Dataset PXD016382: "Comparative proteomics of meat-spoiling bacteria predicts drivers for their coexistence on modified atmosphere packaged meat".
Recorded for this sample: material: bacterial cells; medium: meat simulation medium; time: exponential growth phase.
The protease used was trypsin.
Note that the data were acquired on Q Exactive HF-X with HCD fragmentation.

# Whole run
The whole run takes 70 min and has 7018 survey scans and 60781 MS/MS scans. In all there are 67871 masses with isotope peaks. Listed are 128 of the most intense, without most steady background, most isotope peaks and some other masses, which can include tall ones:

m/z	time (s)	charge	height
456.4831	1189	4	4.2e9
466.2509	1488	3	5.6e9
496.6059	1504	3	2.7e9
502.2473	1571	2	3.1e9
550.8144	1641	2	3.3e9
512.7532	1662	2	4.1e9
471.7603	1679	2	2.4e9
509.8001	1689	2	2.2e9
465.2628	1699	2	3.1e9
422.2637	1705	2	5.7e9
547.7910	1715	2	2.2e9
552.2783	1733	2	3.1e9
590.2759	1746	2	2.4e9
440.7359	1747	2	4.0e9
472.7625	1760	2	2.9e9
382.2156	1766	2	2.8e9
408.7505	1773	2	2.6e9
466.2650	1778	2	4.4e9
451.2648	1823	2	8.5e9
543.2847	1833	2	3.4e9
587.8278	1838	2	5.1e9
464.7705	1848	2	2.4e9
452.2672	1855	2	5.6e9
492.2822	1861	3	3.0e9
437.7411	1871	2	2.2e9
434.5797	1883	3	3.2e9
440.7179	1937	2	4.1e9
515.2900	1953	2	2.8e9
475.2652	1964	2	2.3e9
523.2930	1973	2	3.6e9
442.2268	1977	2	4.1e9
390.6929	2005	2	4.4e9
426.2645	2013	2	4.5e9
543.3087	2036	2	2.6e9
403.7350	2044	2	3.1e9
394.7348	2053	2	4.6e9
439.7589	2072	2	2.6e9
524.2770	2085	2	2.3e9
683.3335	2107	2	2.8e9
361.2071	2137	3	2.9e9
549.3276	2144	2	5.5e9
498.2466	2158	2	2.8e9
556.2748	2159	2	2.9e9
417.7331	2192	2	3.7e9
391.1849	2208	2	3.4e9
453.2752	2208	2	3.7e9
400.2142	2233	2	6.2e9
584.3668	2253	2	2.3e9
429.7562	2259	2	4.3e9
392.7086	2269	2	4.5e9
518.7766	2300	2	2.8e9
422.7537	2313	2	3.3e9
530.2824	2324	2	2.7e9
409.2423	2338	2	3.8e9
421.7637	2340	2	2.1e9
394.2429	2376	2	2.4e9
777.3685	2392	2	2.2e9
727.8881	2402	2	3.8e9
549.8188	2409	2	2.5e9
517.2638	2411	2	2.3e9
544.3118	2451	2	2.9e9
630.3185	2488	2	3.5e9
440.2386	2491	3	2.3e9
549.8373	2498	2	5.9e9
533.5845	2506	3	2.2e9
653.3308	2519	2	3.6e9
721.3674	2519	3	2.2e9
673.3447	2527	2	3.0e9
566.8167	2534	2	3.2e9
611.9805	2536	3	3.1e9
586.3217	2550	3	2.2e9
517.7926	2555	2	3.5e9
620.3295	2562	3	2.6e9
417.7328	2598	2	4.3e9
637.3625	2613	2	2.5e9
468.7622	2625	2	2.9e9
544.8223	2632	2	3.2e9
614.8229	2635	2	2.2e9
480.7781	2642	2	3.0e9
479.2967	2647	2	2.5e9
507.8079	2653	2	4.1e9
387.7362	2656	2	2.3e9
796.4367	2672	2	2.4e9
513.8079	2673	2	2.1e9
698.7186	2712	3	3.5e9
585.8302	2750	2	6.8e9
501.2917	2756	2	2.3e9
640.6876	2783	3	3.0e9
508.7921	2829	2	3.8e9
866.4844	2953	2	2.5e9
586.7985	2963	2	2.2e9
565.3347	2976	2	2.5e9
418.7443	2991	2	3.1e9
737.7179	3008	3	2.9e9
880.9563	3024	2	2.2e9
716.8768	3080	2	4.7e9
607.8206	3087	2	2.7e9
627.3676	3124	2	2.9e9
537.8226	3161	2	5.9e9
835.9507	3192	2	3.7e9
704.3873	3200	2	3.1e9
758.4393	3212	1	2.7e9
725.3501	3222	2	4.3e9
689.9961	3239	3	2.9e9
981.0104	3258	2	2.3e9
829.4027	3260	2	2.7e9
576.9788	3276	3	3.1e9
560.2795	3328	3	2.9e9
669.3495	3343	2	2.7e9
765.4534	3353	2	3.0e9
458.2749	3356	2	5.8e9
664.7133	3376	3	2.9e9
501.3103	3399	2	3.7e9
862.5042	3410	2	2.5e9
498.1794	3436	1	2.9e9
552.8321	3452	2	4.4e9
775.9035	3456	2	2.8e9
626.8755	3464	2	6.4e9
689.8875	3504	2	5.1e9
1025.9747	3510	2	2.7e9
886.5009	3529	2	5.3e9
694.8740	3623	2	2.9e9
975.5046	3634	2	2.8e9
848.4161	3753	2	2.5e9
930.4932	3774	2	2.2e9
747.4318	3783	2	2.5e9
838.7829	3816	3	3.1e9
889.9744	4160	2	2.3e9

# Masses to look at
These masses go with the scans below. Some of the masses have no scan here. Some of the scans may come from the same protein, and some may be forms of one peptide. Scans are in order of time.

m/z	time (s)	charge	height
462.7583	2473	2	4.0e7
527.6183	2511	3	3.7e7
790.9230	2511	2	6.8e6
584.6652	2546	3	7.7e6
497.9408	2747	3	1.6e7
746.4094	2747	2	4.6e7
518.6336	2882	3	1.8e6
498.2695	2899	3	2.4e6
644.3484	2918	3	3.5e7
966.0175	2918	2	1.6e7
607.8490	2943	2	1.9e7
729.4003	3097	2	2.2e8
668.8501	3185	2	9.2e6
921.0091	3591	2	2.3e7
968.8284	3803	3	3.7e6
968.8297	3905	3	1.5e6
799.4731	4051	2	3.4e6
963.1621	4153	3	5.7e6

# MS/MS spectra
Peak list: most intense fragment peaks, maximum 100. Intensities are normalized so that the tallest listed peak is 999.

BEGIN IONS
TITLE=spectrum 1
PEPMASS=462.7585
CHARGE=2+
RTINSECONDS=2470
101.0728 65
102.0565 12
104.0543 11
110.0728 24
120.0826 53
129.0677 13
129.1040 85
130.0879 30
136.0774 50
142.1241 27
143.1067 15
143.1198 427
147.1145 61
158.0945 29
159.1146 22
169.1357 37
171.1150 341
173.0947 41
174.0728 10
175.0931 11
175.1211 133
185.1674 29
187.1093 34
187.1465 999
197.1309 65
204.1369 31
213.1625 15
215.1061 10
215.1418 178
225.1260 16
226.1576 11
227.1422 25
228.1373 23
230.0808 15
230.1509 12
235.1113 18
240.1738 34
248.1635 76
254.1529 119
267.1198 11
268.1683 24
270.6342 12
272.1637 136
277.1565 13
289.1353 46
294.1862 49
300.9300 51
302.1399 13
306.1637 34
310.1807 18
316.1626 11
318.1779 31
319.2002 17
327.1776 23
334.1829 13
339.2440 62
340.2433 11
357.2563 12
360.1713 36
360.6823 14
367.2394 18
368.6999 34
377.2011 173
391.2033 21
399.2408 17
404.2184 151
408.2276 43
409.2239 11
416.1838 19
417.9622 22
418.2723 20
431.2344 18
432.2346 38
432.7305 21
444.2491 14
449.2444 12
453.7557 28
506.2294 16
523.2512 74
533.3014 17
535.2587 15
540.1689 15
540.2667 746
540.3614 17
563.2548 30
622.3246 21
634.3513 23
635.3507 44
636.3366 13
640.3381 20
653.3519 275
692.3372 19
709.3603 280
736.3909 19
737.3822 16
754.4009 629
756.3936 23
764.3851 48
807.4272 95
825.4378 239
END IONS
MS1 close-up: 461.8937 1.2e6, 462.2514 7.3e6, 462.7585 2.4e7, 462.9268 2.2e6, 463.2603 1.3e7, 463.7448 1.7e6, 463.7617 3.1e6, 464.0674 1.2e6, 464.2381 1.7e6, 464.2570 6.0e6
Marked peaks:
175.1211: y1 +R
306.1637: y2 +M
377.2011: y3 +A
540.2667: y4 +Y
270.6342: y4++
653.3519: y5 +L
327.1776: y5++
754.4009: y6 +T
825.4378: y7 +A
171.1150: b2 +VA
272.1637: b3 +T
158.0945: y1-NH3
289.1353: y2-NH3
360.1713: y3-NH3
736.3909: y6-H2O
368.6999: y6-H2O++
807.4272: y7-H2O
404.2184: y7-H2O++
254.1529: b3-H2O
367.2394: b4-H2O
143.1198: a2
453.7557: parent-H2O++
173.0947: internal AT
187.1465: internal TL-CO
197.1309: internal TL-H2O
215.1418: internal TL
235.1113: internal YA
277.1565: internal LY
449.2444: internal ATLY
104.0543: Imm-M
136.0774: Imm-Y
Putative IDs: {"VATLYAMR": "99%"}
Protein: GNAT family N-acetyltransferase (KII88_00090, A0AB35FW22)

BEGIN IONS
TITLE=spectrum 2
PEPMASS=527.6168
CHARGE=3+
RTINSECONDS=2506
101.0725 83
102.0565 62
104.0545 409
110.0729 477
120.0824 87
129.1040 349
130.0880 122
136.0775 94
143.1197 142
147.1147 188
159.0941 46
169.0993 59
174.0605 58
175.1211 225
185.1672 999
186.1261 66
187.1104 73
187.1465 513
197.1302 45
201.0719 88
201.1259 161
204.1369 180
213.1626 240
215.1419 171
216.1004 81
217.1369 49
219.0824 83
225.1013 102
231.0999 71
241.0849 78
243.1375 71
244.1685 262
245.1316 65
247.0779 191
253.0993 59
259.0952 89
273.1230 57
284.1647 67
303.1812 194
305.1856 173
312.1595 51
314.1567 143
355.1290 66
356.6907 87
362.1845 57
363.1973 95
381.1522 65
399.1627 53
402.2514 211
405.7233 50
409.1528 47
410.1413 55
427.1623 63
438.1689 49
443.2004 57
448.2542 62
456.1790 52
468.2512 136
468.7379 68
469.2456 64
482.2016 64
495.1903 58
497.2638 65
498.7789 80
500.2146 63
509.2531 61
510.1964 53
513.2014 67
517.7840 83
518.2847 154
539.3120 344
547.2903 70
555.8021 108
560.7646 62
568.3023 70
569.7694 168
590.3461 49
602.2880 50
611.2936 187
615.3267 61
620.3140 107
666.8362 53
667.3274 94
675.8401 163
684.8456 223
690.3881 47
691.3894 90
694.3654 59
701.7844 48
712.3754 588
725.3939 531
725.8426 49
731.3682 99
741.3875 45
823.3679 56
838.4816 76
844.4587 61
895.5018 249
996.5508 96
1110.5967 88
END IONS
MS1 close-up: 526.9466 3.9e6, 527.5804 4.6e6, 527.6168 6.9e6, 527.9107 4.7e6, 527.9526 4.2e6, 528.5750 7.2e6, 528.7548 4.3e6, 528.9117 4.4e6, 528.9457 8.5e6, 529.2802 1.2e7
Marked peaks:
175.1211: y1 +R
303.1812: y2 +Q
402.2514: y3 +V
539.3120: y4 +H
725.3939: y5 +W
363.1973: y5++
838.4816: y6 +I
895.5018: y7 +G
448.2542: y7++
996.5508: y8 +T
498.7789: y8++
1110.5967: y9 +N
555.8021: y9++
684.8456: y11++ +EE
741.3875: y12++ +I
213.1626: b2 +VI
547.2903: y9-NH3++
675.8401: y11-H2O++
185.1672: a2
273.1230: internal NTG
101.0725: Imm-Q
102.0565: Imm-E
110.0729: Imm-H
159.0941: Imm-W
Putative IDs: {"VIEENTGIWHVQR": "99%"}
Protein: GNAT family N-acetyltransferase (KII88_00090, A0AB35FW22)

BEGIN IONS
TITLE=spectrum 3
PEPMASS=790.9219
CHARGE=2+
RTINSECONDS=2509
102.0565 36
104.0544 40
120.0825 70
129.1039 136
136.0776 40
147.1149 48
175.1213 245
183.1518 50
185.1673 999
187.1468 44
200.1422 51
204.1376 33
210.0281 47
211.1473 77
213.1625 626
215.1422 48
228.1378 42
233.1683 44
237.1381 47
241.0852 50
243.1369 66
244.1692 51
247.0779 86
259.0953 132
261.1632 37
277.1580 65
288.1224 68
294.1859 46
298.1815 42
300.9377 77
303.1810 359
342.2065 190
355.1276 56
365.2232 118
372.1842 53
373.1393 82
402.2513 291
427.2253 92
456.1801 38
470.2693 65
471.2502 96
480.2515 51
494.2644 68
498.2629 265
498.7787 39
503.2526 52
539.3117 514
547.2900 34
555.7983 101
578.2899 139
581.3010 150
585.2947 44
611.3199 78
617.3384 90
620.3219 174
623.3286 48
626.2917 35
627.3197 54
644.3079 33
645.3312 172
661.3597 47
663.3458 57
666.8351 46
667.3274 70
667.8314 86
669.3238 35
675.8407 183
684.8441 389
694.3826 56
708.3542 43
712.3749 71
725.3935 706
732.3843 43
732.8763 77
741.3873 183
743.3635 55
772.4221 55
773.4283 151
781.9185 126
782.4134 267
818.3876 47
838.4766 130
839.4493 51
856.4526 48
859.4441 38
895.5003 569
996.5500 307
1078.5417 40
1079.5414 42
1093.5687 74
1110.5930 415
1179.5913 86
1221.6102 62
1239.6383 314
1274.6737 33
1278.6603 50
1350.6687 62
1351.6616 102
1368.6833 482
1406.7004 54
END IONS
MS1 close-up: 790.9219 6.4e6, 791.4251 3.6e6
The same neutral mass as scan 2, at another charge and at about the same time. The peaks in common include scan 2's y6, y7, y8, y8++, y9, y9++, y11++ and y12++.
Marked peaks:
175.1213: y1 +R
303.1810: y2 +Q
402.2513: y3 +V
539.3117: y4 +H
725.3935: y5 +W
838.4766: y6 +I
895.5003: y7 +G
996.5500: y8 +T
498.7787: y8++
1110.5930: y9 +N
555.7983: y9++
1239.6383: y10 +E
620.3219: y10++
1368.6833: y11 +E
684.8441: y11++
741.3873: y12++ +I
213.1625: b2 +VI
342.2065: b3 +E
471.2502: b4 +E
585.2947: b5 +N
743.3635: b7 +TG
856.4526: b8 +I
1179.5913: b10 +WH
1278.6603: b11 +V
1093.5687: y9-NH3
547.2900: y9-NH3++
611.3199: y10-H2O++
1350.6687: y11-H2O
1351.6616: y11-NH3
675.8407: y11-H2O++
732.3843: y12-H2O++
732.8763: y12-NH3++
581.3010: b10-H2O++
185.1673: a2
781.9185: parent-H2O++
782.4134: parent-NH3++
200.1422: internal VQ-CO
215.1422: internal IE-CO
228.1378: internal VQ
237.1381: internal HV
241.0852: internal EE-H2O
243.1369: internal IE
259.0953: internal EE
355.1276: internal EEN-H2O
373.1393: internal EEN
102.0565: Imm-E
Putative IDs: {"VIEENTGIWHVQR": "99%"}
Protein: GNAT family N-acetyltransferase (KII88_00090, A0AB35FW22)

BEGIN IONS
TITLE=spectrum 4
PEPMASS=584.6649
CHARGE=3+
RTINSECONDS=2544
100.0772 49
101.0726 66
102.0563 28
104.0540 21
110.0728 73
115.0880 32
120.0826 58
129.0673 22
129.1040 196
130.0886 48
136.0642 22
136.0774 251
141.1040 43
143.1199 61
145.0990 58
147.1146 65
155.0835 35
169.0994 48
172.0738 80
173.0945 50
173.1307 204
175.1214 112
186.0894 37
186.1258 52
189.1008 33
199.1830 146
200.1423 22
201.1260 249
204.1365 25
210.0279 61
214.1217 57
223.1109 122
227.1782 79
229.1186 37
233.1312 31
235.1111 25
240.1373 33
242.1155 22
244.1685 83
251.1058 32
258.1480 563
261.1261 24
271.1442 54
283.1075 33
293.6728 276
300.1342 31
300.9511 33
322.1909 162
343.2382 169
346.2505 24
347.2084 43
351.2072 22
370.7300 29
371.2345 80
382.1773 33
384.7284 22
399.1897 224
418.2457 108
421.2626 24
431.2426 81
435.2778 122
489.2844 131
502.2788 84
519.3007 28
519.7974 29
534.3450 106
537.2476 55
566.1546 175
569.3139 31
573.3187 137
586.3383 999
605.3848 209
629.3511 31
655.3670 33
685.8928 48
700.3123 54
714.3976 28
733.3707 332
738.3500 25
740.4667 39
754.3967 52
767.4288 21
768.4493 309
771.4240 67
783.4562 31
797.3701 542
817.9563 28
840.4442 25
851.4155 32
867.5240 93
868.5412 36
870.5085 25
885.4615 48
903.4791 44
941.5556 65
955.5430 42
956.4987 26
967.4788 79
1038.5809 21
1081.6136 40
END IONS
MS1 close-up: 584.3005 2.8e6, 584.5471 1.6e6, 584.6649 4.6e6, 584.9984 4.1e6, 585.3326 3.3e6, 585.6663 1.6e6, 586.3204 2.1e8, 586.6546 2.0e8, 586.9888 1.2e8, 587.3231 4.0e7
Marked peaks:
175.1214: y1 +R
347.2084: y3 +TA
418.2457: y4 +A
489.2844: y5 +A
586.3383: y6 +P
293.6728: y6++
714.3976: y7 +Q
771.4240: y8 +G
885.4615: y9 +N
322.1909: b3 +ALH
435.2778: b4 +I
534.3450: b5 +V
605.3848: b6 +A
768.4493: b7 +Y
384.7284: b7++
867.5240: b8 +V
1038.5809: b10 +NG
519.7974: b10++
569.3139: y6-NH3
754.3967: y8-NH3
240.1373: internal PAA
271.1442: internal VNG
300.1342: internal NGQ
421.2626: internal HIVA
101.0726: Imm-Q
110.0728: Imm-H
136.0774: Imm-Y
Putative IDs: {"ALHIVAYVNGQPAATAR": "99%"}
Protein: GNAT family N-acetyltransferase (KII88_00090, A0AB35FW22)

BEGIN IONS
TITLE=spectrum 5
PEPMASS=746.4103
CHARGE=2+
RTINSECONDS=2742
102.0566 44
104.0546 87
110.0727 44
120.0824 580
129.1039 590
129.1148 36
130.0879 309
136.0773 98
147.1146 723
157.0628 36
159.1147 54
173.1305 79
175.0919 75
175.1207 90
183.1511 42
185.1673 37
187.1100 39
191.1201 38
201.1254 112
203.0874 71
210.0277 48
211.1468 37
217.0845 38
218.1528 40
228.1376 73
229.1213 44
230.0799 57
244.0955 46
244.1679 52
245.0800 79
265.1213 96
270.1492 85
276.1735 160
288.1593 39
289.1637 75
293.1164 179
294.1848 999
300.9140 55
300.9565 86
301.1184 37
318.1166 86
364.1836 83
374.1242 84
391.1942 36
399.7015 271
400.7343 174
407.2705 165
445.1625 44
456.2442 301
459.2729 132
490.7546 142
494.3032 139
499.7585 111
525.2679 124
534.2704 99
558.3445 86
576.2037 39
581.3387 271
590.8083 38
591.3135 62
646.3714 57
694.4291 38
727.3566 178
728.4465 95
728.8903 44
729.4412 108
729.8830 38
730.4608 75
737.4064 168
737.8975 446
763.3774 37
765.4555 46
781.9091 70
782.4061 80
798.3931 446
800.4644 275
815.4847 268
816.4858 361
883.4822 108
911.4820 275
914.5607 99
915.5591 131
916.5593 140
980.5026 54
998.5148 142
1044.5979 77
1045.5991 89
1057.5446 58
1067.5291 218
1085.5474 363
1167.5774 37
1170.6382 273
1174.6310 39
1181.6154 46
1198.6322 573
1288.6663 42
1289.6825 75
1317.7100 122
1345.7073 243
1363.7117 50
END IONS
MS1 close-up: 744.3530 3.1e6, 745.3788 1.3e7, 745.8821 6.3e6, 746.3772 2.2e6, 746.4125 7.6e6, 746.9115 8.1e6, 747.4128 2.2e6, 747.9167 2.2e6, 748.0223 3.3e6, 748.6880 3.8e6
Marked peaks:
147.1146: y1 +K
294.1848: y2 +F
407.2705: y3 +L
494.3032: y4 +S
581.3387: y5 +S
694.4291: y6 +I
765.4555: y7 +A
727.3566: b6
364.1836: b6++
798.3931: b7 +A
399.7015: b7++
911.4820: b8 +I
456.2442: b8++
998.5148: b9 +S
499.7585: b9++
1085.5474: b10 +S
1198.6322: b11 +L
1345.7073: b12 +F
129.1039: y1-H2O
130.0879: y1-NH3
276.1735: y2-H2O
980.5026: b9-H2O
490.7546: b9-H2O++
1067.5291: b10-H2O
534.2704: b10-H2O++
1181.6154: b11-NH3
129.1148: a1
883.4822: a8
1170.6382: a11
1317.7100: a12
737.4064: parent-H2O++
737.8975: parent-NH3++
173.1305: internal IS-CO
201.1254: internal IS
244.0955: internal NE
270.1492: internal ISS-H2O
288.1593: internal ISS
102.0566: Imm-E
120.0824: Imm-F
Putative IDs: {"RVNNNEAISSLFK": "99%"}
Protein: Ribose-phosphate pyrophosphokinase (prs, A0AB35G0R1)
Probable second peptide in the scan: MADEEVSGLVAVNR/2 at m/z 745.38, with y1 175.1207, b2 203.0874, y2 289.1637, b3 318.1166, y4 459.2729, y5 558.3445, b5 576.2037, y7 728.4465, y8 815.4847

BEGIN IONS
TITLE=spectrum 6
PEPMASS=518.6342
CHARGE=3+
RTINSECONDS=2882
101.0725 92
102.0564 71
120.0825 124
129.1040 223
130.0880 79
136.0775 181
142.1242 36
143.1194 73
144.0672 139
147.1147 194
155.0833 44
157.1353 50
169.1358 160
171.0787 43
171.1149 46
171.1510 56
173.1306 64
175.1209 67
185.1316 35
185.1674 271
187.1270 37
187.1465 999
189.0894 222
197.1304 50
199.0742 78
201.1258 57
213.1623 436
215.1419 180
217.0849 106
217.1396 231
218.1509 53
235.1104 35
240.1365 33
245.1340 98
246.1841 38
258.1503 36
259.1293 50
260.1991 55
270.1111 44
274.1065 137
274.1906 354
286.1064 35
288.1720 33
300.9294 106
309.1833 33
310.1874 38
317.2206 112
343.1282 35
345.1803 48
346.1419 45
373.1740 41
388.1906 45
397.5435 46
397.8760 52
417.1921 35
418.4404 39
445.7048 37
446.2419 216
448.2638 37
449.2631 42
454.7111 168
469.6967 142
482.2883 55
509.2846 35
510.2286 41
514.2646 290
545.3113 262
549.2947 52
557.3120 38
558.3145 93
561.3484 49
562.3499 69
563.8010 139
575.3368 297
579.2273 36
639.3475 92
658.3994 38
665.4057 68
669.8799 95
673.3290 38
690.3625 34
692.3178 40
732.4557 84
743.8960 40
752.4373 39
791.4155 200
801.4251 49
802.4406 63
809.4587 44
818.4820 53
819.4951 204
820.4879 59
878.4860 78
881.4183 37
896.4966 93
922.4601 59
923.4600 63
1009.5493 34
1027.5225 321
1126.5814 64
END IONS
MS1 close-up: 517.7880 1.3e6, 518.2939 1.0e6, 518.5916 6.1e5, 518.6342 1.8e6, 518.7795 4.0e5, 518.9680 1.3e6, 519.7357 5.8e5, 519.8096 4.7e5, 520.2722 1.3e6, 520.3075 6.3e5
Marked peaks:
175.1209: y1 +R
274.1906: y2 +V
446.2419: y4 +GD
545.3113: y5 +V
658.3994: y6 +I
802.4406: y8 +GS
558.3145: y11++ +AEI
639.3475: b6
752.4373: b7 +I
809.4587: b8 +G
896.4966: b9 +S
449.2631: y9-H2O++
878.4860: b9-H2O
240.1365: internal IGS-H2O
258.1503: internal IGS
102.0564: Imm-E
Putative IDs: {"KPNVAEIGSIVGDVR": "98%"}
Protein: Ribose-phosphate pyrophosphokinase (prs, A0AB35G0R1)

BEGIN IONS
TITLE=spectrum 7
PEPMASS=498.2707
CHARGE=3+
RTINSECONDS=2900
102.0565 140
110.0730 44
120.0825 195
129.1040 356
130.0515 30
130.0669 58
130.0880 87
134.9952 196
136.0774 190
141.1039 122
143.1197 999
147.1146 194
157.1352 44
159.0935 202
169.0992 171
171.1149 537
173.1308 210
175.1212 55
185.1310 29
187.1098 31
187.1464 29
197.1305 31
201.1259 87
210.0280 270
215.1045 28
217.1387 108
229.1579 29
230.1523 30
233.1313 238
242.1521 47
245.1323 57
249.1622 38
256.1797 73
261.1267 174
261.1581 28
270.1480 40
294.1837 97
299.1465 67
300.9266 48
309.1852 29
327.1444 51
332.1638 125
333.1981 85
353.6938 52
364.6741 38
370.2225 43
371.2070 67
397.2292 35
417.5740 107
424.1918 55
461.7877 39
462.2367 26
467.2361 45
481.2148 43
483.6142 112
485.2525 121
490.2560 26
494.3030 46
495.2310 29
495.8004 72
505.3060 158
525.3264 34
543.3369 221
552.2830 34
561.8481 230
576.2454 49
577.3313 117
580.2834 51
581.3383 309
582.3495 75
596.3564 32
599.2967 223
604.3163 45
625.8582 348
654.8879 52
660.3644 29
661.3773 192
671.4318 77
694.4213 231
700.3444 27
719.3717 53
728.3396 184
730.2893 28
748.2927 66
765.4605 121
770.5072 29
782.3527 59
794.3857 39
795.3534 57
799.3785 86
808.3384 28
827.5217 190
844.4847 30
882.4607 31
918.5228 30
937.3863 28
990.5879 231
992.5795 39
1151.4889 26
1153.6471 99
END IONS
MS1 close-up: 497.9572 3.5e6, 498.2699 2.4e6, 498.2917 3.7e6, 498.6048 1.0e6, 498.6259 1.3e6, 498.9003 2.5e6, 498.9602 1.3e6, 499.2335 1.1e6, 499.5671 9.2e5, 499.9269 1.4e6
Relative to scan 5, this peptide measures about 0.98 Da heavier. Recurring here: scan 5's y1, y2, y4, y5, y6 and y7. Moved by the same mass, divided by the ion's charge: that scan's b6 to 728.3396, b6++ to 364.6741, b7 to 799.3785.
Marked peaks:
147.1146: y1 +K
294.1837: y2 +F
494.3030: y4 +SL
581.3383: y5 +S
694.4213: y6 +I
765.4605: y7 +A
256.1797: b2 +RV
370.2225: b3 +N
485.2525: b4 +N(deam)
599.2967: b5 +N
728.3396: b6 +E
364.6741: b6++
799.3785: b7 +A
129.1040: y1-H2O
130.0880: y1-NH3
782.3527: b7-NH3
700.3444: a6
102.0565: Imm-E
120.0825: Imm-F
Putative IDs: {"RVNN(deam)NEAISSLFK": "50%", "RVN(deam)NNEAISSLFK": "45%"}
Protein: Ribose-phosphate pyrophosphokinase (prs, A0AB35G0R1)

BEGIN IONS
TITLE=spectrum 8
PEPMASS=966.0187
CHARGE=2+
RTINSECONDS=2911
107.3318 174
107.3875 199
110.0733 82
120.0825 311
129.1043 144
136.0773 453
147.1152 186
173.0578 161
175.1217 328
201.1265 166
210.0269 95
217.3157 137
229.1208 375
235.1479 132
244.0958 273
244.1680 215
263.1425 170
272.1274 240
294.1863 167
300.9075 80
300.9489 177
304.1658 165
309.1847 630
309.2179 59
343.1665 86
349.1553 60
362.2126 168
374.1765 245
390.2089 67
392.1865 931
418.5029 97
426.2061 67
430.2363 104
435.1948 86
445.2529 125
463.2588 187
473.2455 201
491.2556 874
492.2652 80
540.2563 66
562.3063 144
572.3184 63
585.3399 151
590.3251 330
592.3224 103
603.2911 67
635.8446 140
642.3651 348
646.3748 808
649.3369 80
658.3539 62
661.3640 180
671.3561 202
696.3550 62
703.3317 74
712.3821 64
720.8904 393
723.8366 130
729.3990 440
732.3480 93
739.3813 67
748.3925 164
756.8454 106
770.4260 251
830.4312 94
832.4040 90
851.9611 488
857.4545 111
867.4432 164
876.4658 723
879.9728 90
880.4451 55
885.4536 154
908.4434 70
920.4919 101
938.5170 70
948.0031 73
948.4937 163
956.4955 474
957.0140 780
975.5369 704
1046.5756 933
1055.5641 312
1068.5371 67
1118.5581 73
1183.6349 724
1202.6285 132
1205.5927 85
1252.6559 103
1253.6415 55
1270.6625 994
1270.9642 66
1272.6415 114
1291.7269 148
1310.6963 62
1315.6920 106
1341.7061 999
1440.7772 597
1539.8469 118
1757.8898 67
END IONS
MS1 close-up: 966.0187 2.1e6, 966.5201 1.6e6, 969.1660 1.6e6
Marked peaks:
175.1217: y1 +R
304.1658: y2 +E
585.3399: y5 +PAI
642.3651: y6 +G
729.3990: y7 +S
876.4658: y8 +F
975.5369: y9 +V
1046.5756: y10 +A
1183.6349: y11 +H
592.3224: y11++
1270.6625: y12 +S
1341.7061: y13 +A
671.3561: y13++
1440.7772: y14 +V
720.8904: y14++
1539.8469: y15 +V
770.4260: y15++
851.9611: y16++ +Y
229.1208: b2 +EV
392.1865: b3 +Y
491.2556: b4 +V
590.3251: b5 +V
661.3640: b6 +A
748.3925: b7 +S
885.4536: b8 +H
956.4955: b9 +A
1055.5641: b10 +V
1202.6285: b11 +F
1252.6559: y12-H2O
1253.6415: y12-NH3
712.3821: y14-NH3++
374.1765: b3-H2O
473.2455: b4-H2O
572.3184: b5-H2O
867.4432: b8-H2O
201.1265: a2
463.2588: a4
957.0140: parent-H2O++
235.1479: internal VY-CO
263.1425: internal VY
362.2126: internal VYV
110.0733: Imm-H
120.0825: Imm-F
136.0773: Imm-Y
Putative IDs: {"EVYVVASHAVFSGPAIER": "99%"}
Protein: Ribose-phosphate pyrophosphokinase (prs, A0AB35G0R1)

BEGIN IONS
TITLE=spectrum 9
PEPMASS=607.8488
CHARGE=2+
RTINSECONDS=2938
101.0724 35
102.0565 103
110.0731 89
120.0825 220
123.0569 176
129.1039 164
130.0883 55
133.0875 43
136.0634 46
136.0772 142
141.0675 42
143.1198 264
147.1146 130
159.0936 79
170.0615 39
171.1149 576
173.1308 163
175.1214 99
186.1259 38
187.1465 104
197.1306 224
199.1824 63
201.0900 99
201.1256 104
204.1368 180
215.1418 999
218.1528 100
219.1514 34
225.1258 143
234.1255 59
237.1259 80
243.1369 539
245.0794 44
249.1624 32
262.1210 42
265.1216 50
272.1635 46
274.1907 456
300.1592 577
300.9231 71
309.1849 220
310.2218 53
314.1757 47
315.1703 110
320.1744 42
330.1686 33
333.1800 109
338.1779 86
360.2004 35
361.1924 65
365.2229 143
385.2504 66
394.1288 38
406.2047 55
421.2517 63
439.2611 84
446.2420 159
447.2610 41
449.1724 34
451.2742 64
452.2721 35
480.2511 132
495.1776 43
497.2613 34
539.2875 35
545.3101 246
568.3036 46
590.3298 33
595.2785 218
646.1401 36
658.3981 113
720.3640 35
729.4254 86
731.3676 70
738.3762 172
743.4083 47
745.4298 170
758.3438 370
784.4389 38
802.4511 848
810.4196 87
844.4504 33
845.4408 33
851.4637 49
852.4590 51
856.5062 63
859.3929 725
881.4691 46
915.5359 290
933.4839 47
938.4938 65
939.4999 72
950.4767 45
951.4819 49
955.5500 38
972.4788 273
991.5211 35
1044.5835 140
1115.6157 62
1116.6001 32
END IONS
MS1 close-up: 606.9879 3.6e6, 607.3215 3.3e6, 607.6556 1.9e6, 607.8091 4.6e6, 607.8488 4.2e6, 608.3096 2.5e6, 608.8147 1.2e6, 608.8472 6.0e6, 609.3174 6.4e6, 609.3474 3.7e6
Compared with scan 6, this peptide measures about 339.20 Da lighter. Shared peaks include that scan's y1, y2, y4, y5, y6 and y8.
Marked peaks:
175.1214: y1 +R
274.1907: y2 +V
446.2420: y4 +GD
545.3101: y5 +V
658.3981: y6 +I
745.4298: y7 +S
802.4511: y8 +G
915.5359: y9 +I
1044.5835: y10 +E
1115.6157: y11 +A
171.1149: b2 +VA
300.1592: b3 +E
784.4389: y8-H2O
539.2875: b6-H2O
143.1198: a2
272.1635: a3
314.1757: internal AEI
102.0565: Imm-E
Putative IDs: {"VAEIGSIVGDVR": "99%"}
Protein: Ribose-phosphate pyrophosphokinase (prs, A0AB35G0R1)

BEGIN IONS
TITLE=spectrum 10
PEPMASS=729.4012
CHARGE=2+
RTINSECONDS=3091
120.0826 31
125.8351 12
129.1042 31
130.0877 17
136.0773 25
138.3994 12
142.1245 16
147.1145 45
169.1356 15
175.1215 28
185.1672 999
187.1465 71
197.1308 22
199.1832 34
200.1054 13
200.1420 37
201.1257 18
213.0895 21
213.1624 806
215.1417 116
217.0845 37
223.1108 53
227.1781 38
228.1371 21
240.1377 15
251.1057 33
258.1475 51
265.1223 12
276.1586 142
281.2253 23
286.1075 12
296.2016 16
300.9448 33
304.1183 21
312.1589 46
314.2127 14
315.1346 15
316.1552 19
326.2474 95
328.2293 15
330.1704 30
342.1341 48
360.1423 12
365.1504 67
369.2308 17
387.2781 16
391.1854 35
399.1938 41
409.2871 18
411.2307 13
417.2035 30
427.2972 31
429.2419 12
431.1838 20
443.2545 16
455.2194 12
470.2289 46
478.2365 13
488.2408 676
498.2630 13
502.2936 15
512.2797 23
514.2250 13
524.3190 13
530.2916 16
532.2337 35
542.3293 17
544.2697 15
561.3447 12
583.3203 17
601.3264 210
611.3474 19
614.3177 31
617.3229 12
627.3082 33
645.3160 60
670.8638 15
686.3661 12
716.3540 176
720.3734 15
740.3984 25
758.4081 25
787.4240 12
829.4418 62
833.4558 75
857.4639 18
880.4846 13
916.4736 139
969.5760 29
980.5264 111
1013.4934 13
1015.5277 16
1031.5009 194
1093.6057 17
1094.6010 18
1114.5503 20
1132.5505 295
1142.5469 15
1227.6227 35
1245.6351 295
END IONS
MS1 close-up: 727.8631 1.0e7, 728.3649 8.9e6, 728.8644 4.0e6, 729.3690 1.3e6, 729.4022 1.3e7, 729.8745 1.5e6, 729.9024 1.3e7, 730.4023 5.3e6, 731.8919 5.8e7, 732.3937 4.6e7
Marked peaks:
147.1145: y1 +K
276.1586: y2 +E
391.1854: y3 +D
488.2408: y4 +P
601.3264: y5 +L
716.3540: y6 +D
829.4418: y7 +I
916.4736: y8 +S
1031.5009: y9 +D
1132.5505: y10 +T
1245.6351: y11 +L
213.1624: b2 +VI
326.2474: b3 +L
427.2972: b4 +T
542.3293: b5 +D
857.4639: b8 +SID
129.1042: y1-H2O
130.0877: y1-NH3
258.1475: y2-H2O
470.2289: y4-H2O
583.3203: y5-H2O
1013.4934: y9-H2O
1227.6227: y11-H2O
614.3177: y11-H2O++
670.8638: y12-H2O++
409.2871: b4-H2O
524.3190: b5-H2O
611.3474: b6-H2O
185.1672: a2
187.1465: internal LT-CO
197.1308: internal LT-H2O
199.1832: internal IL-CO
201.1257: internal SI
213.0895: internal PD
215.1417: internal LT
217.0845: internal TD
227.1781: internal IL
286.1075: internal TDS-H2O
304.1183: internal TDS
312.1589: internal LTD-H2O
316.1552: internal DSI
328.2293: internal ILT
330.1704: internal LTD
342.1341: internal PDE
417.2035: internal LTDS
429.2419: internal SIDL
431.1838: internal DSID
443.2545: internal ILTD
455.2194: internal LPDE
Putative IDs: {"VILTDSIDLPDEK": "99%"}
Protein: Ribose-phosphate pyrophosphokinase (prs, A0AB35G0R1)
Probable second peptide in the scan: SYNIFGSQSISVR/2 at m/z 729.38, with y1 175.1215, b2 251.1057, b3 365.1504, b4 478.2365, y5 561.3447, y8 833.4558, y9 980.5264, y10 1093.6057

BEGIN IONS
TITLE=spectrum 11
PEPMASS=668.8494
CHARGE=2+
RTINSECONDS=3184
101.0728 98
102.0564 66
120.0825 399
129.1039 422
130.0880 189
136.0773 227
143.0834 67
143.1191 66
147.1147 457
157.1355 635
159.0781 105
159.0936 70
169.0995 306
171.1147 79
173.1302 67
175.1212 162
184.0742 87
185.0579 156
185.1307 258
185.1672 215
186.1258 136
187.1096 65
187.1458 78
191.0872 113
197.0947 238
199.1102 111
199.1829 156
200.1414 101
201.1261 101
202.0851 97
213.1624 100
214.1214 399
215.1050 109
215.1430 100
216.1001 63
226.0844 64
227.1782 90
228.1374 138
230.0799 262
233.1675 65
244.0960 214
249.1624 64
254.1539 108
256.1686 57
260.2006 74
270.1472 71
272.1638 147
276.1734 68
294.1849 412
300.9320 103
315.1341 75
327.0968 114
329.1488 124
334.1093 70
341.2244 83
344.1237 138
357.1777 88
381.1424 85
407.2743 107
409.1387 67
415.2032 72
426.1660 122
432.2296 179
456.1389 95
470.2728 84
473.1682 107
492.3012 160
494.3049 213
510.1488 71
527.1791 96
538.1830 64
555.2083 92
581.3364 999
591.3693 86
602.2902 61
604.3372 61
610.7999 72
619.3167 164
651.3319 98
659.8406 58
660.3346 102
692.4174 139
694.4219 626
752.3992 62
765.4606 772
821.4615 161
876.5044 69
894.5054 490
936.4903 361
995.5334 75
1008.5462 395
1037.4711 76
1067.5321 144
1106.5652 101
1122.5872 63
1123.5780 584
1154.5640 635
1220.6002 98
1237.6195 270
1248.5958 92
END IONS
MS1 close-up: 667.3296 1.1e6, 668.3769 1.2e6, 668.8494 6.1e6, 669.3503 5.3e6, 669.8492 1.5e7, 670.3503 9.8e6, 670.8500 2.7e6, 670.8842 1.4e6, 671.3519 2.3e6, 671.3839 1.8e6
Against scan 5, the neutral mass is about 155.12 Da lighter. Recurring here: scan 5's y1, y2, y3, y4, y5, y6 and y7.
Marked peaks:
147.1147: y1 +K
294.1849: y2 +F
407.2743: y3 +L
494.3049: y4 +S
581.3364: y5 +S
694.4219: y6 +I
765.4606: y7 +A
894.5054: y8 +E
1008.5462: y9 +N
1123.5780: y10 +N(deam)
1237.6195: y11 +N
619.3167: y11++
214.1214: b2 +VN
329.1488: b3 +N(deam)
129.1039: y1-H2O
130.0880: y1-NH3
276.1734: y2-H2O
1220.6002: y11-NH3
610.7999: y11-NH3++
197.0947: b2-NH3
426.1660: b4-NH3
555.2083: b5-NH3
186.1258: a2
659.8406: parent-H2O++
660.3346: parent-NH3++
157.1355: internal AI-CO
173.1302: internal IS-CO
185.1307: internal AI
201.1261: internal IS
202.0851: internal NN(deam)-CO
216.1001: internal NE-CO
226.0844: internal NE-H2O
230.0799: internal NN(deam)
244.0960: internal NE
254.1539: internal AIS-H2O
272.1638: internal AIS
315.1341: internal NEA
344.1237: internal NN(deam)N
473.1682: internal NN(deam)NE
102.0564: Imm-E
120.0825: Imm-F
Putative IDs: {"VNN(deam)NEAISSLFK": "99%"}
Protein: Ribose-phosphate pyrophosphokinase (prs, A0AB35G0R1)

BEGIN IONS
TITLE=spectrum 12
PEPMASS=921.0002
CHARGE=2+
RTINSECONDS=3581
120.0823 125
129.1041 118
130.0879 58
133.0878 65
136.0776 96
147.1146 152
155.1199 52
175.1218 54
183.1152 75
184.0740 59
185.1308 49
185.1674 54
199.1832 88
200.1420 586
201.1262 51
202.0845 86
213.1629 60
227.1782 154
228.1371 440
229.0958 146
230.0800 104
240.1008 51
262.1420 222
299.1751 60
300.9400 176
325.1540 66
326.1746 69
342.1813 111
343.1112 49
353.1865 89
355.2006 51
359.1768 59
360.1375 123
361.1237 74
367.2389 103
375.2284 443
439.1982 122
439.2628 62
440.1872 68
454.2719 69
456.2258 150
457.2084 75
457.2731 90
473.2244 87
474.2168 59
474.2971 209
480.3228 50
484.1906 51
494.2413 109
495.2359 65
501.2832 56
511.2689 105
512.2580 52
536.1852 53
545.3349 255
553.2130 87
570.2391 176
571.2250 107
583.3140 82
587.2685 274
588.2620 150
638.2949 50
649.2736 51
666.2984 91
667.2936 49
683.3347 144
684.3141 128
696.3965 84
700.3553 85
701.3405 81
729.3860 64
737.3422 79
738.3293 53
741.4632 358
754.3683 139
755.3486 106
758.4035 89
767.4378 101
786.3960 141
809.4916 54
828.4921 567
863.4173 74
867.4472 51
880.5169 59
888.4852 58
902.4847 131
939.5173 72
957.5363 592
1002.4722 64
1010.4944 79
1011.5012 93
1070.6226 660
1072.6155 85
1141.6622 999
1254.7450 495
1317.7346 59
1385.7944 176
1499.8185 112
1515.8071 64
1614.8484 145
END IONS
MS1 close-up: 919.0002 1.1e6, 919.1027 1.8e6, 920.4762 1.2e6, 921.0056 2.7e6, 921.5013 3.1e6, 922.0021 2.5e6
Marked peaks:
147.1146: y1 +K
262.1420: y2 +D
375.2284: y3 +I
474.2971: y4 +V
545.3349: y5 +A
741.4632: y7 +PV
828.4921: y8 +S
957.5363: y9 +E
1070.6226: y10 +L
1141.6622: y11 +A
1254.7450: y12 +L
1385.7944: y13 +M
228.1371: b2 +NL
342.1813: b3 +N
456.2258: b4 +N
587.2685: b5 +M
700.3553: b6 +L
129.1041: y1-H2O
130.0879: y1-NH3
457.2731: y4-NH3
939.5173: y9-H2O
325.1540: b3-NH3
439.1982: b4-NH3
570.2391: b5-NH3
754.3683: b7-NH3
867.4472: b8-NH3
200.1420: a2
185.1308: internal LA
185.1674: internal VI-CO
213.1629: internal VI
229.0958: internal NN
355.2006: internal SPVA
359.1768: internal NML
360.1375: internal NNM
367.2389: internal PVAV
473.2244: internal LNNM
480.3228: internal PVAVI
Putative IDs: {"NLNNMLALESPVAVIDK": "90%"}
Protein: Ribose-phosphate pyrophosphokinase (prs, A0AB35G0R1)

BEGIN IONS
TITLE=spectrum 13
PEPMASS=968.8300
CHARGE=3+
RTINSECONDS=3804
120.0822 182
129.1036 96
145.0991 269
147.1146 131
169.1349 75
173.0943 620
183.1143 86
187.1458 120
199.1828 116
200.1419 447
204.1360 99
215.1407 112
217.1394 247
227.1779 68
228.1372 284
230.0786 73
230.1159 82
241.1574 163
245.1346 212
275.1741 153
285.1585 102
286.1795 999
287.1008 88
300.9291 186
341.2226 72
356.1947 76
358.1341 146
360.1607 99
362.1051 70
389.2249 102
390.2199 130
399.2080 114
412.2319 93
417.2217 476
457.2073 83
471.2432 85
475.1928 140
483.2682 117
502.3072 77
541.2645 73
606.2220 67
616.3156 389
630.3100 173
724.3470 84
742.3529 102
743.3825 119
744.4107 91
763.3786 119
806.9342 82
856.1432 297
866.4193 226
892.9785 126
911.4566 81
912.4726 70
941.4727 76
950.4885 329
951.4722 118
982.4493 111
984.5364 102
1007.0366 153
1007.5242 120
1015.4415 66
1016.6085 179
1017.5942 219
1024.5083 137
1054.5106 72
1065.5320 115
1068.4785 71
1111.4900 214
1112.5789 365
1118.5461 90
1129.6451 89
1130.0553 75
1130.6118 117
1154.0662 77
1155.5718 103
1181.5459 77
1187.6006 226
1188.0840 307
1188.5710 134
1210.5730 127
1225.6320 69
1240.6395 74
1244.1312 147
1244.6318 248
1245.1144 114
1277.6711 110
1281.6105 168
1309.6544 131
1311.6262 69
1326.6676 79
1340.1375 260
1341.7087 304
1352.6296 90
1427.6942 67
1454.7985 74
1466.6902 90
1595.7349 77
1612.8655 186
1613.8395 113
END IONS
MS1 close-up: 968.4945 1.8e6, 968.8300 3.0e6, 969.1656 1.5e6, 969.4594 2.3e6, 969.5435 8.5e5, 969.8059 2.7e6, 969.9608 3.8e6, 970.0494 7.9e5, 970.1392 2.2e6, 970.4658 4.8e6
Marked peaks:
147.1146: y1 +K
275.1741: y3 +GA
412.2319: y4 +H
483.2682: y5 +A
630.3100: y6 +M(ox)
743.3825: y7 +I
984.5364: y9 +QL
1240.6395: y12 +QGA
1341.7087: y13 +T
1454.7985: y14 +I
1612.8655: y16 +GT
806.9342: y16++
892.9785: y18++ +TA
950.4885: y19++ +D
1007.0366: y20++ +I
1130.0553: y22++ +DM
1187.6006: y23++ +D
1244.1312: y24++ +I
1309.6544: y25++ +M
173.0943: b2 +TA
286.1795: b3 +I
417.2217: b4 +M
129.1036: y1-H2O
200.1419: y2-H2O
941.4727: y19-H2O++
399.2080: b4-H2O
742.3529: b7-H2O
145.0991: a2
389.2249: a4
230.1159: internal TAG
360.1607: internal MID
362.1051: internal DDM
475.1928: internal MIDD
1244.6318: y24++ 13C
Putative IDs: {"TAIMIDDMIDTAGTITQGAQLIM(ox)AHGAK selected as M+1": "99%"}
Protein: Ribose-phosphate pyrophosphokinase (prs, A0AB35G0R1)

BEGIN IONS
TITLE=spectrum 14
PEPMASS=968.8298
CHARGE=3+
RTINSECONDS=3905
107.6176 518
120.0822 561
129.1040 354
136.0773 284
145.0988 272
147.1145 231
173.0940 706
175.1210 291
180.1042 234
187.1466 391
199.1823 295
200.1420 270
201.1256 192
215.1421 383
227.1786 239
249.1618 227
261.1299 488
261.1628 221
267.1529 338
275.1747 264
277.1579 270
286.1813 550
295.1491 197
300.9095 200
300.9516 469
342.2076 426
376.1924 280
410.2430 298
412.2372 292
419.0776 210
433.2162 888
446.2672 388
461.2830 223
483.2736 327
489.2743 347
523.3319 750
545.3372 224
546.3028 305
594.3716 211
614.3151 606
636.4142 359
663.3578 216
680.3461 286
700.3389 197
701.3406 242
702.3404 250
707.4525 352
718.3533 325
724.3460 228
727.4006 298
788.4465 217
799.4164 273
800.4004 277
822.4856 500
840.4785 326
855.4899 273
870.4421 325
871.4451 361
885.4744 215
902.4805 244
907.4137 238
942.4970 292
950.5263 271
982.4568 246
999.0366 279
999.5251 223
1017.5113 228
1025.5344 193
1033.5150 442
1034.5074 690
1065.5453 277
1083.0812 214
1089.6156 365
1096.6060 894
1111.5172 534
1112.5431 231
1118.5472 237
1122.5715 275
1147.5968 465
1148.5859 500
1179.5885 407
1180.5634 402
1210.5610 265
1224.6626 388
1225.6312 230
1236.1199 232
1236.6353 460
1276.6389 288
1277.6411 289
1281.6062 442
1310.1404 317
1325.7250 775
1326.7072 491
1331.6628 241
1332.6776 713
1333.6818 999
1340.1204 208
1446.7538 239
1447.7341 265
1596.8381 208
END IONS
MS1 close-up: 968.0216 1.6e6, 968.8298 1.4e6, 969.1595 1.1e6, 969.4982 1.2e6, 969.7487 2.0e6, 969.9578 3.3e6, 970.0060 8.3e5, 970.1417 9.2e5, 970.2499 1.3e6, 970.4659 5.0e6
Marked peaks:
147.1145: y1 +K
275.1747: y3 +GA
412.2372: y4 +H
483.2736: y5 +A
614.3151: y6 +M
727.4006: y7 +I
840.4785: y8 +L
1096.6060: y11 +GAQ
1224.6626: y12 +Q
1325.7250: y13 +T
663.3578: y13++
942.4970: y19++
999.0366: y20++ +I
1179.5885: y23++ +DDM
1236.1199: y24++ +I
173.0940: b2 +TA
286.1813: b3 +I
433.2162: b4 +M(ox)
546.3028: b5 +I
129.1040: y1-H2O
200.1420: y2-H2O
201.1256: y2-NH3
145.0988: a2
Putative IDs: {"TAIM(ox)IDDMIDTAGTITQGAQLIMAHGAK selected as M+1": "99%"}
Protein: Ribose-phosphate pyrophosphokinase (prs, A0AB35G0R1)

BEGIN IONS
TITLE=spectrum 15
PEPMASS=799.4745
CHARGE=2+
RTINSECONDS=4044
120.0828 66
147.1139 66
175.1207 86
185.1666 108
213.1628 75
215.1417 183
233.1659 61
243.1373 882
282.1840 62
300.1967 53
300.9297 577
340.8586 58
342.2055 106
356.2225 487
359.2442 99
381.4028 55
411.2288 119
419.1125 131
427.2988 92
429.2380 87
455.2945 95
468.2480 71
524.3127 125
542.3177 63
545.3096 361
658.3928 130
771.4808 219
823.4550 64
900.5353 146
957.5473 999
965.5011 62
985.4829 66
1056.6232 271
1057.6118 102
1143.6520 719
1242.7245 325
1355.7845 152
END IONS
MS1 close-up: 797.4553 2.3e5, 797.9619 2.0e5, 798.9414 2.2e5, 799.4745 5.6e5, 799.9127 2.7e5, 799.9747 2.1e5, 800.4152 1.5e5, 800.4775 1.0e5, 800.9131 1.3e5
Marked peaks:
175.1207: y1 +R
359.2442: y3 +AI
545.3096: y5 +GE
658.3928: y6 +I
771.4808: y7 +L
900.5353: y8 +E
957.5473: y9 +G
1056.6232: y10 +V
1143.6520: y11 +S
1242.7245: y12 +V
243.1373: b2 +LE
356.2225: b3 +I
455.2945: b4 +V
542.3177: b5 +S
524.3127: b5-H2O
215.1417: a2
427.2988: a4
185.1666: internal IV-CO
213.1628: internal IV
282.1840: internal IVS-H2O
300.1967: internal IVS
342.2055: internal EIV
429.2380: internal EIVS
Putative IDs: {"LEIVSVGELIGEAIR": "99%"}
Protein: Ribose-phosphate pyrophosphokinase (prs, A0AB35G0R1)

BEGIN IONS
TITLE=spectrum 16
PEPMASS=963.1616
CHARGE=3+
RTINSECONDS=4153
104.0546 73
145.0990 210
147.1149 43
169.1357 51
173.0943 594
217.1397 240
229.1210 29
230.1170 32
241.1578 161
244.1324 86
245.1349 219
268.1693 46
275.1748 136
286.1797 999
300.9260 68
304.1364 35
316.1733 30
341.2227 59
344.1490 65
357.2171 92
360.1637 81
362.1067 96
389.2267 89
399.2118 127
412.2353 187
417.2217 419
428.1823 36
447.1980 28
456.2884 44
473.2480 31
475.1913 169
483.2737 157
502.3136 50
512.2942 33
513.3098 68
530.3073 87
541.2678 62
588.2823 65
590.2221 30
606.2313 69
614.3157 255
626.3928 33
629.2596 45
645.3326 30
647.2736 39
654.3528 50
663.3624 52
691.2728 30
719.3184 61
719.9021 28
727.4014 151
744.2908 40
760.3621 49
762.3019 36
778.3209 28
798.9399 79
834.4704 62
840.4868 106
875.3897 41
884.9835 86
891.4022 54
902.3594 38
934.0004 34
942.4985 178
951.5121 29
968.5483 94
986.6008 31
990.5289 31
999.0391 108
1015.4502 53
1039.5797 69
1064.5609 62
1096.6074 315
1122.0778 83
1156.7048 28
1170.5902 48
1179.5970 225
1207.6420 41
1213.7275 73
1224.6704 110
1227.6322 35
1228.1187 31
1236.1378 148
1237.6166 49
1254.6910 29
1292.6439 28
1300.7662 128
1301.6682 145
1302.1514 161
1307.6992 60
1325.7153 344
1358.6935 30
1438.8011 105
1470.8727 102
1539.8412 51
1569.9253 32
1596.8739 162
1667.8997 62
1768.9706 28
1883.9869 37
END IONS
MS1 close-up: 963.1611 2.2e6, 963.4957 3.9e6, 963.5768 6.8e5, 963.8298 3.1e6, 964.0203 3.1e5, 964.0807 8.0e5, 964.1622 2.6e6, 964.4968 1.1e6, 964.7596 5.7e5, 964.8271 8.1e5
Marked peaks:
147.1149: y1 +K
275.1748: y3 +GA
412.2353: y4 +H
483.2737: y5 +A
614.3157: y6 +M
727.4014: y7 +I
840.4868: y8 +L
968.5483: y9 +Q
1039.5797: y10 +A
1096.6074: y11 +G
1224.6704: y12 +Q
1325.7153: y13 +T
663.3624: y13++
1438.8011: y14 +I
719.9021: y14++
1539.8412: y15 +T
1596.8739: y16 +G
798.9399: y16++
1667.8997: y17 +A
1768.9706: y18 +T
884.9835: y18++
1883.9869: y19 +D
942.4985: y19++
999.0391: y20++ +I
1064.5609: y21++ +M
1122.0778: y22++ +D
1179.5970: y23++ +D
1236.1378: y24++ +I
173.0943: b2 +TA
286.1797: b3 +I
417.2217: b4 +M
530.3073: b5 +I
645.3326: b6 +D
760.3621: b7 +D
891.4022: b8 +M
951.5121: y9-NH3
1207.6420: y12-NH3
1307.6992: y13-H2O
654.3528: y13-H2O++
990.5289: y20-NH3++
1170.5902: y23-H2O++
1292.6439: y25-H2O++
268.1693: b3-H2O
399.2118: b4-H2O
512.2942: b5-H2O
145.0990: a2
389.2267: a4
502.3136: a5
217.1397: internal IM-CO
229.1210: internal ID
230.1170: internal TQ
245.1349: internal IM
316.1733: internal AIM
344.1490: internal IDD
360.1637: internal MID
362.1067: internal DDM
473.2480: internal IMID
475.1913: internal MIDD
104.0546: Imm-M
Putative IDs: {"TAIMIDDMIDTAGTITQGAQLIMAHGAK": "99%"}
Protein: Ribose-phosphate pyrophosphokinase (prs, A0AB35G0R1)

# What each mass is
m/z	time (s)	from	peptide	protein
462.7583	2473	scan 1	VATLYAMR	GNAT family N-acetyltransferase (A0AB35FW22)
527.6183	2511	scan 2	VIEENTGIWHVQR	GNAT family N-acetyltransferase (A0AB35FW22)
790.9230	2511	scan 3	VIEENTGIWHVQR	GNAT family N-acetyltransferase (A0AB35FW22)
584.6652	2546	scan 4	ALHIVAYVNGQPAATAR	GNAT family N-acetyltransferase (A0AB35FW22)
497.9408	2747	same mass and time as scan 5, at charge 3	RVNNNEAISSLFK	prs
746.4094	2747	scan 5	RVNNNEAISSLFK	prs
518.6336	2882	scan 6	KPNVAEIGSIVGDVR	prs
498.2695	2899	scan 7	RVNN(deam)NEAISSLFK (site uncertain)	prs
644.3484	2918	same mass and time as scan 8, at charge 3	EVYVVASHAVFSGPAIER	prs
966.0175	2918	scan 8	EVYVVASHAVFSGPAIER	prs
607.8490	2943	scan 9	VAEIGSIVGDVR	prs
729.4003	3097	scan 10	VILTDSIDLPDEK	prs
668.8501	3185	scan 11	VNN(deam)NEAISSLFK	prs
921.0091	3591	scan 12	NLNNMLALESPVAVIDK	prs
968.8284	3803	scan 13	TAIMIDDMIDTAGTITQGAQLIM(ox)AHGAK selected as M+1	prs
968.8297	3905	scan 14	TAIM(ox)IDDMIDTAGTITQGAQLIMAHGAK selected as M+1	prs
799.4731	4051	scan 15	LEIVSVGELIGEAIR	prs
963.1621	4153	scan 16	TAIMIDDMIDTAGTITQGAQLIMAHGAK	prs

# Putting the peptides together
- Scans 1, 2, 3 and 4: 3 peptides of GNAT family N-acetyltransferase (KII88_00090, A0AB35FW22). These scans cover residues 47-84 of its 147 residues.
- Scans 5, 6, 7, 8, 9, 10, 11, 12, 13, 14, 15 and 16: 9 peptides of Ribose-phosphate pyrophosphokinase (prs, A0AB35G0R1). These scans cover residues 183-199, 203-217, 220-265, 274-286 and 291-318 of its 326 residues.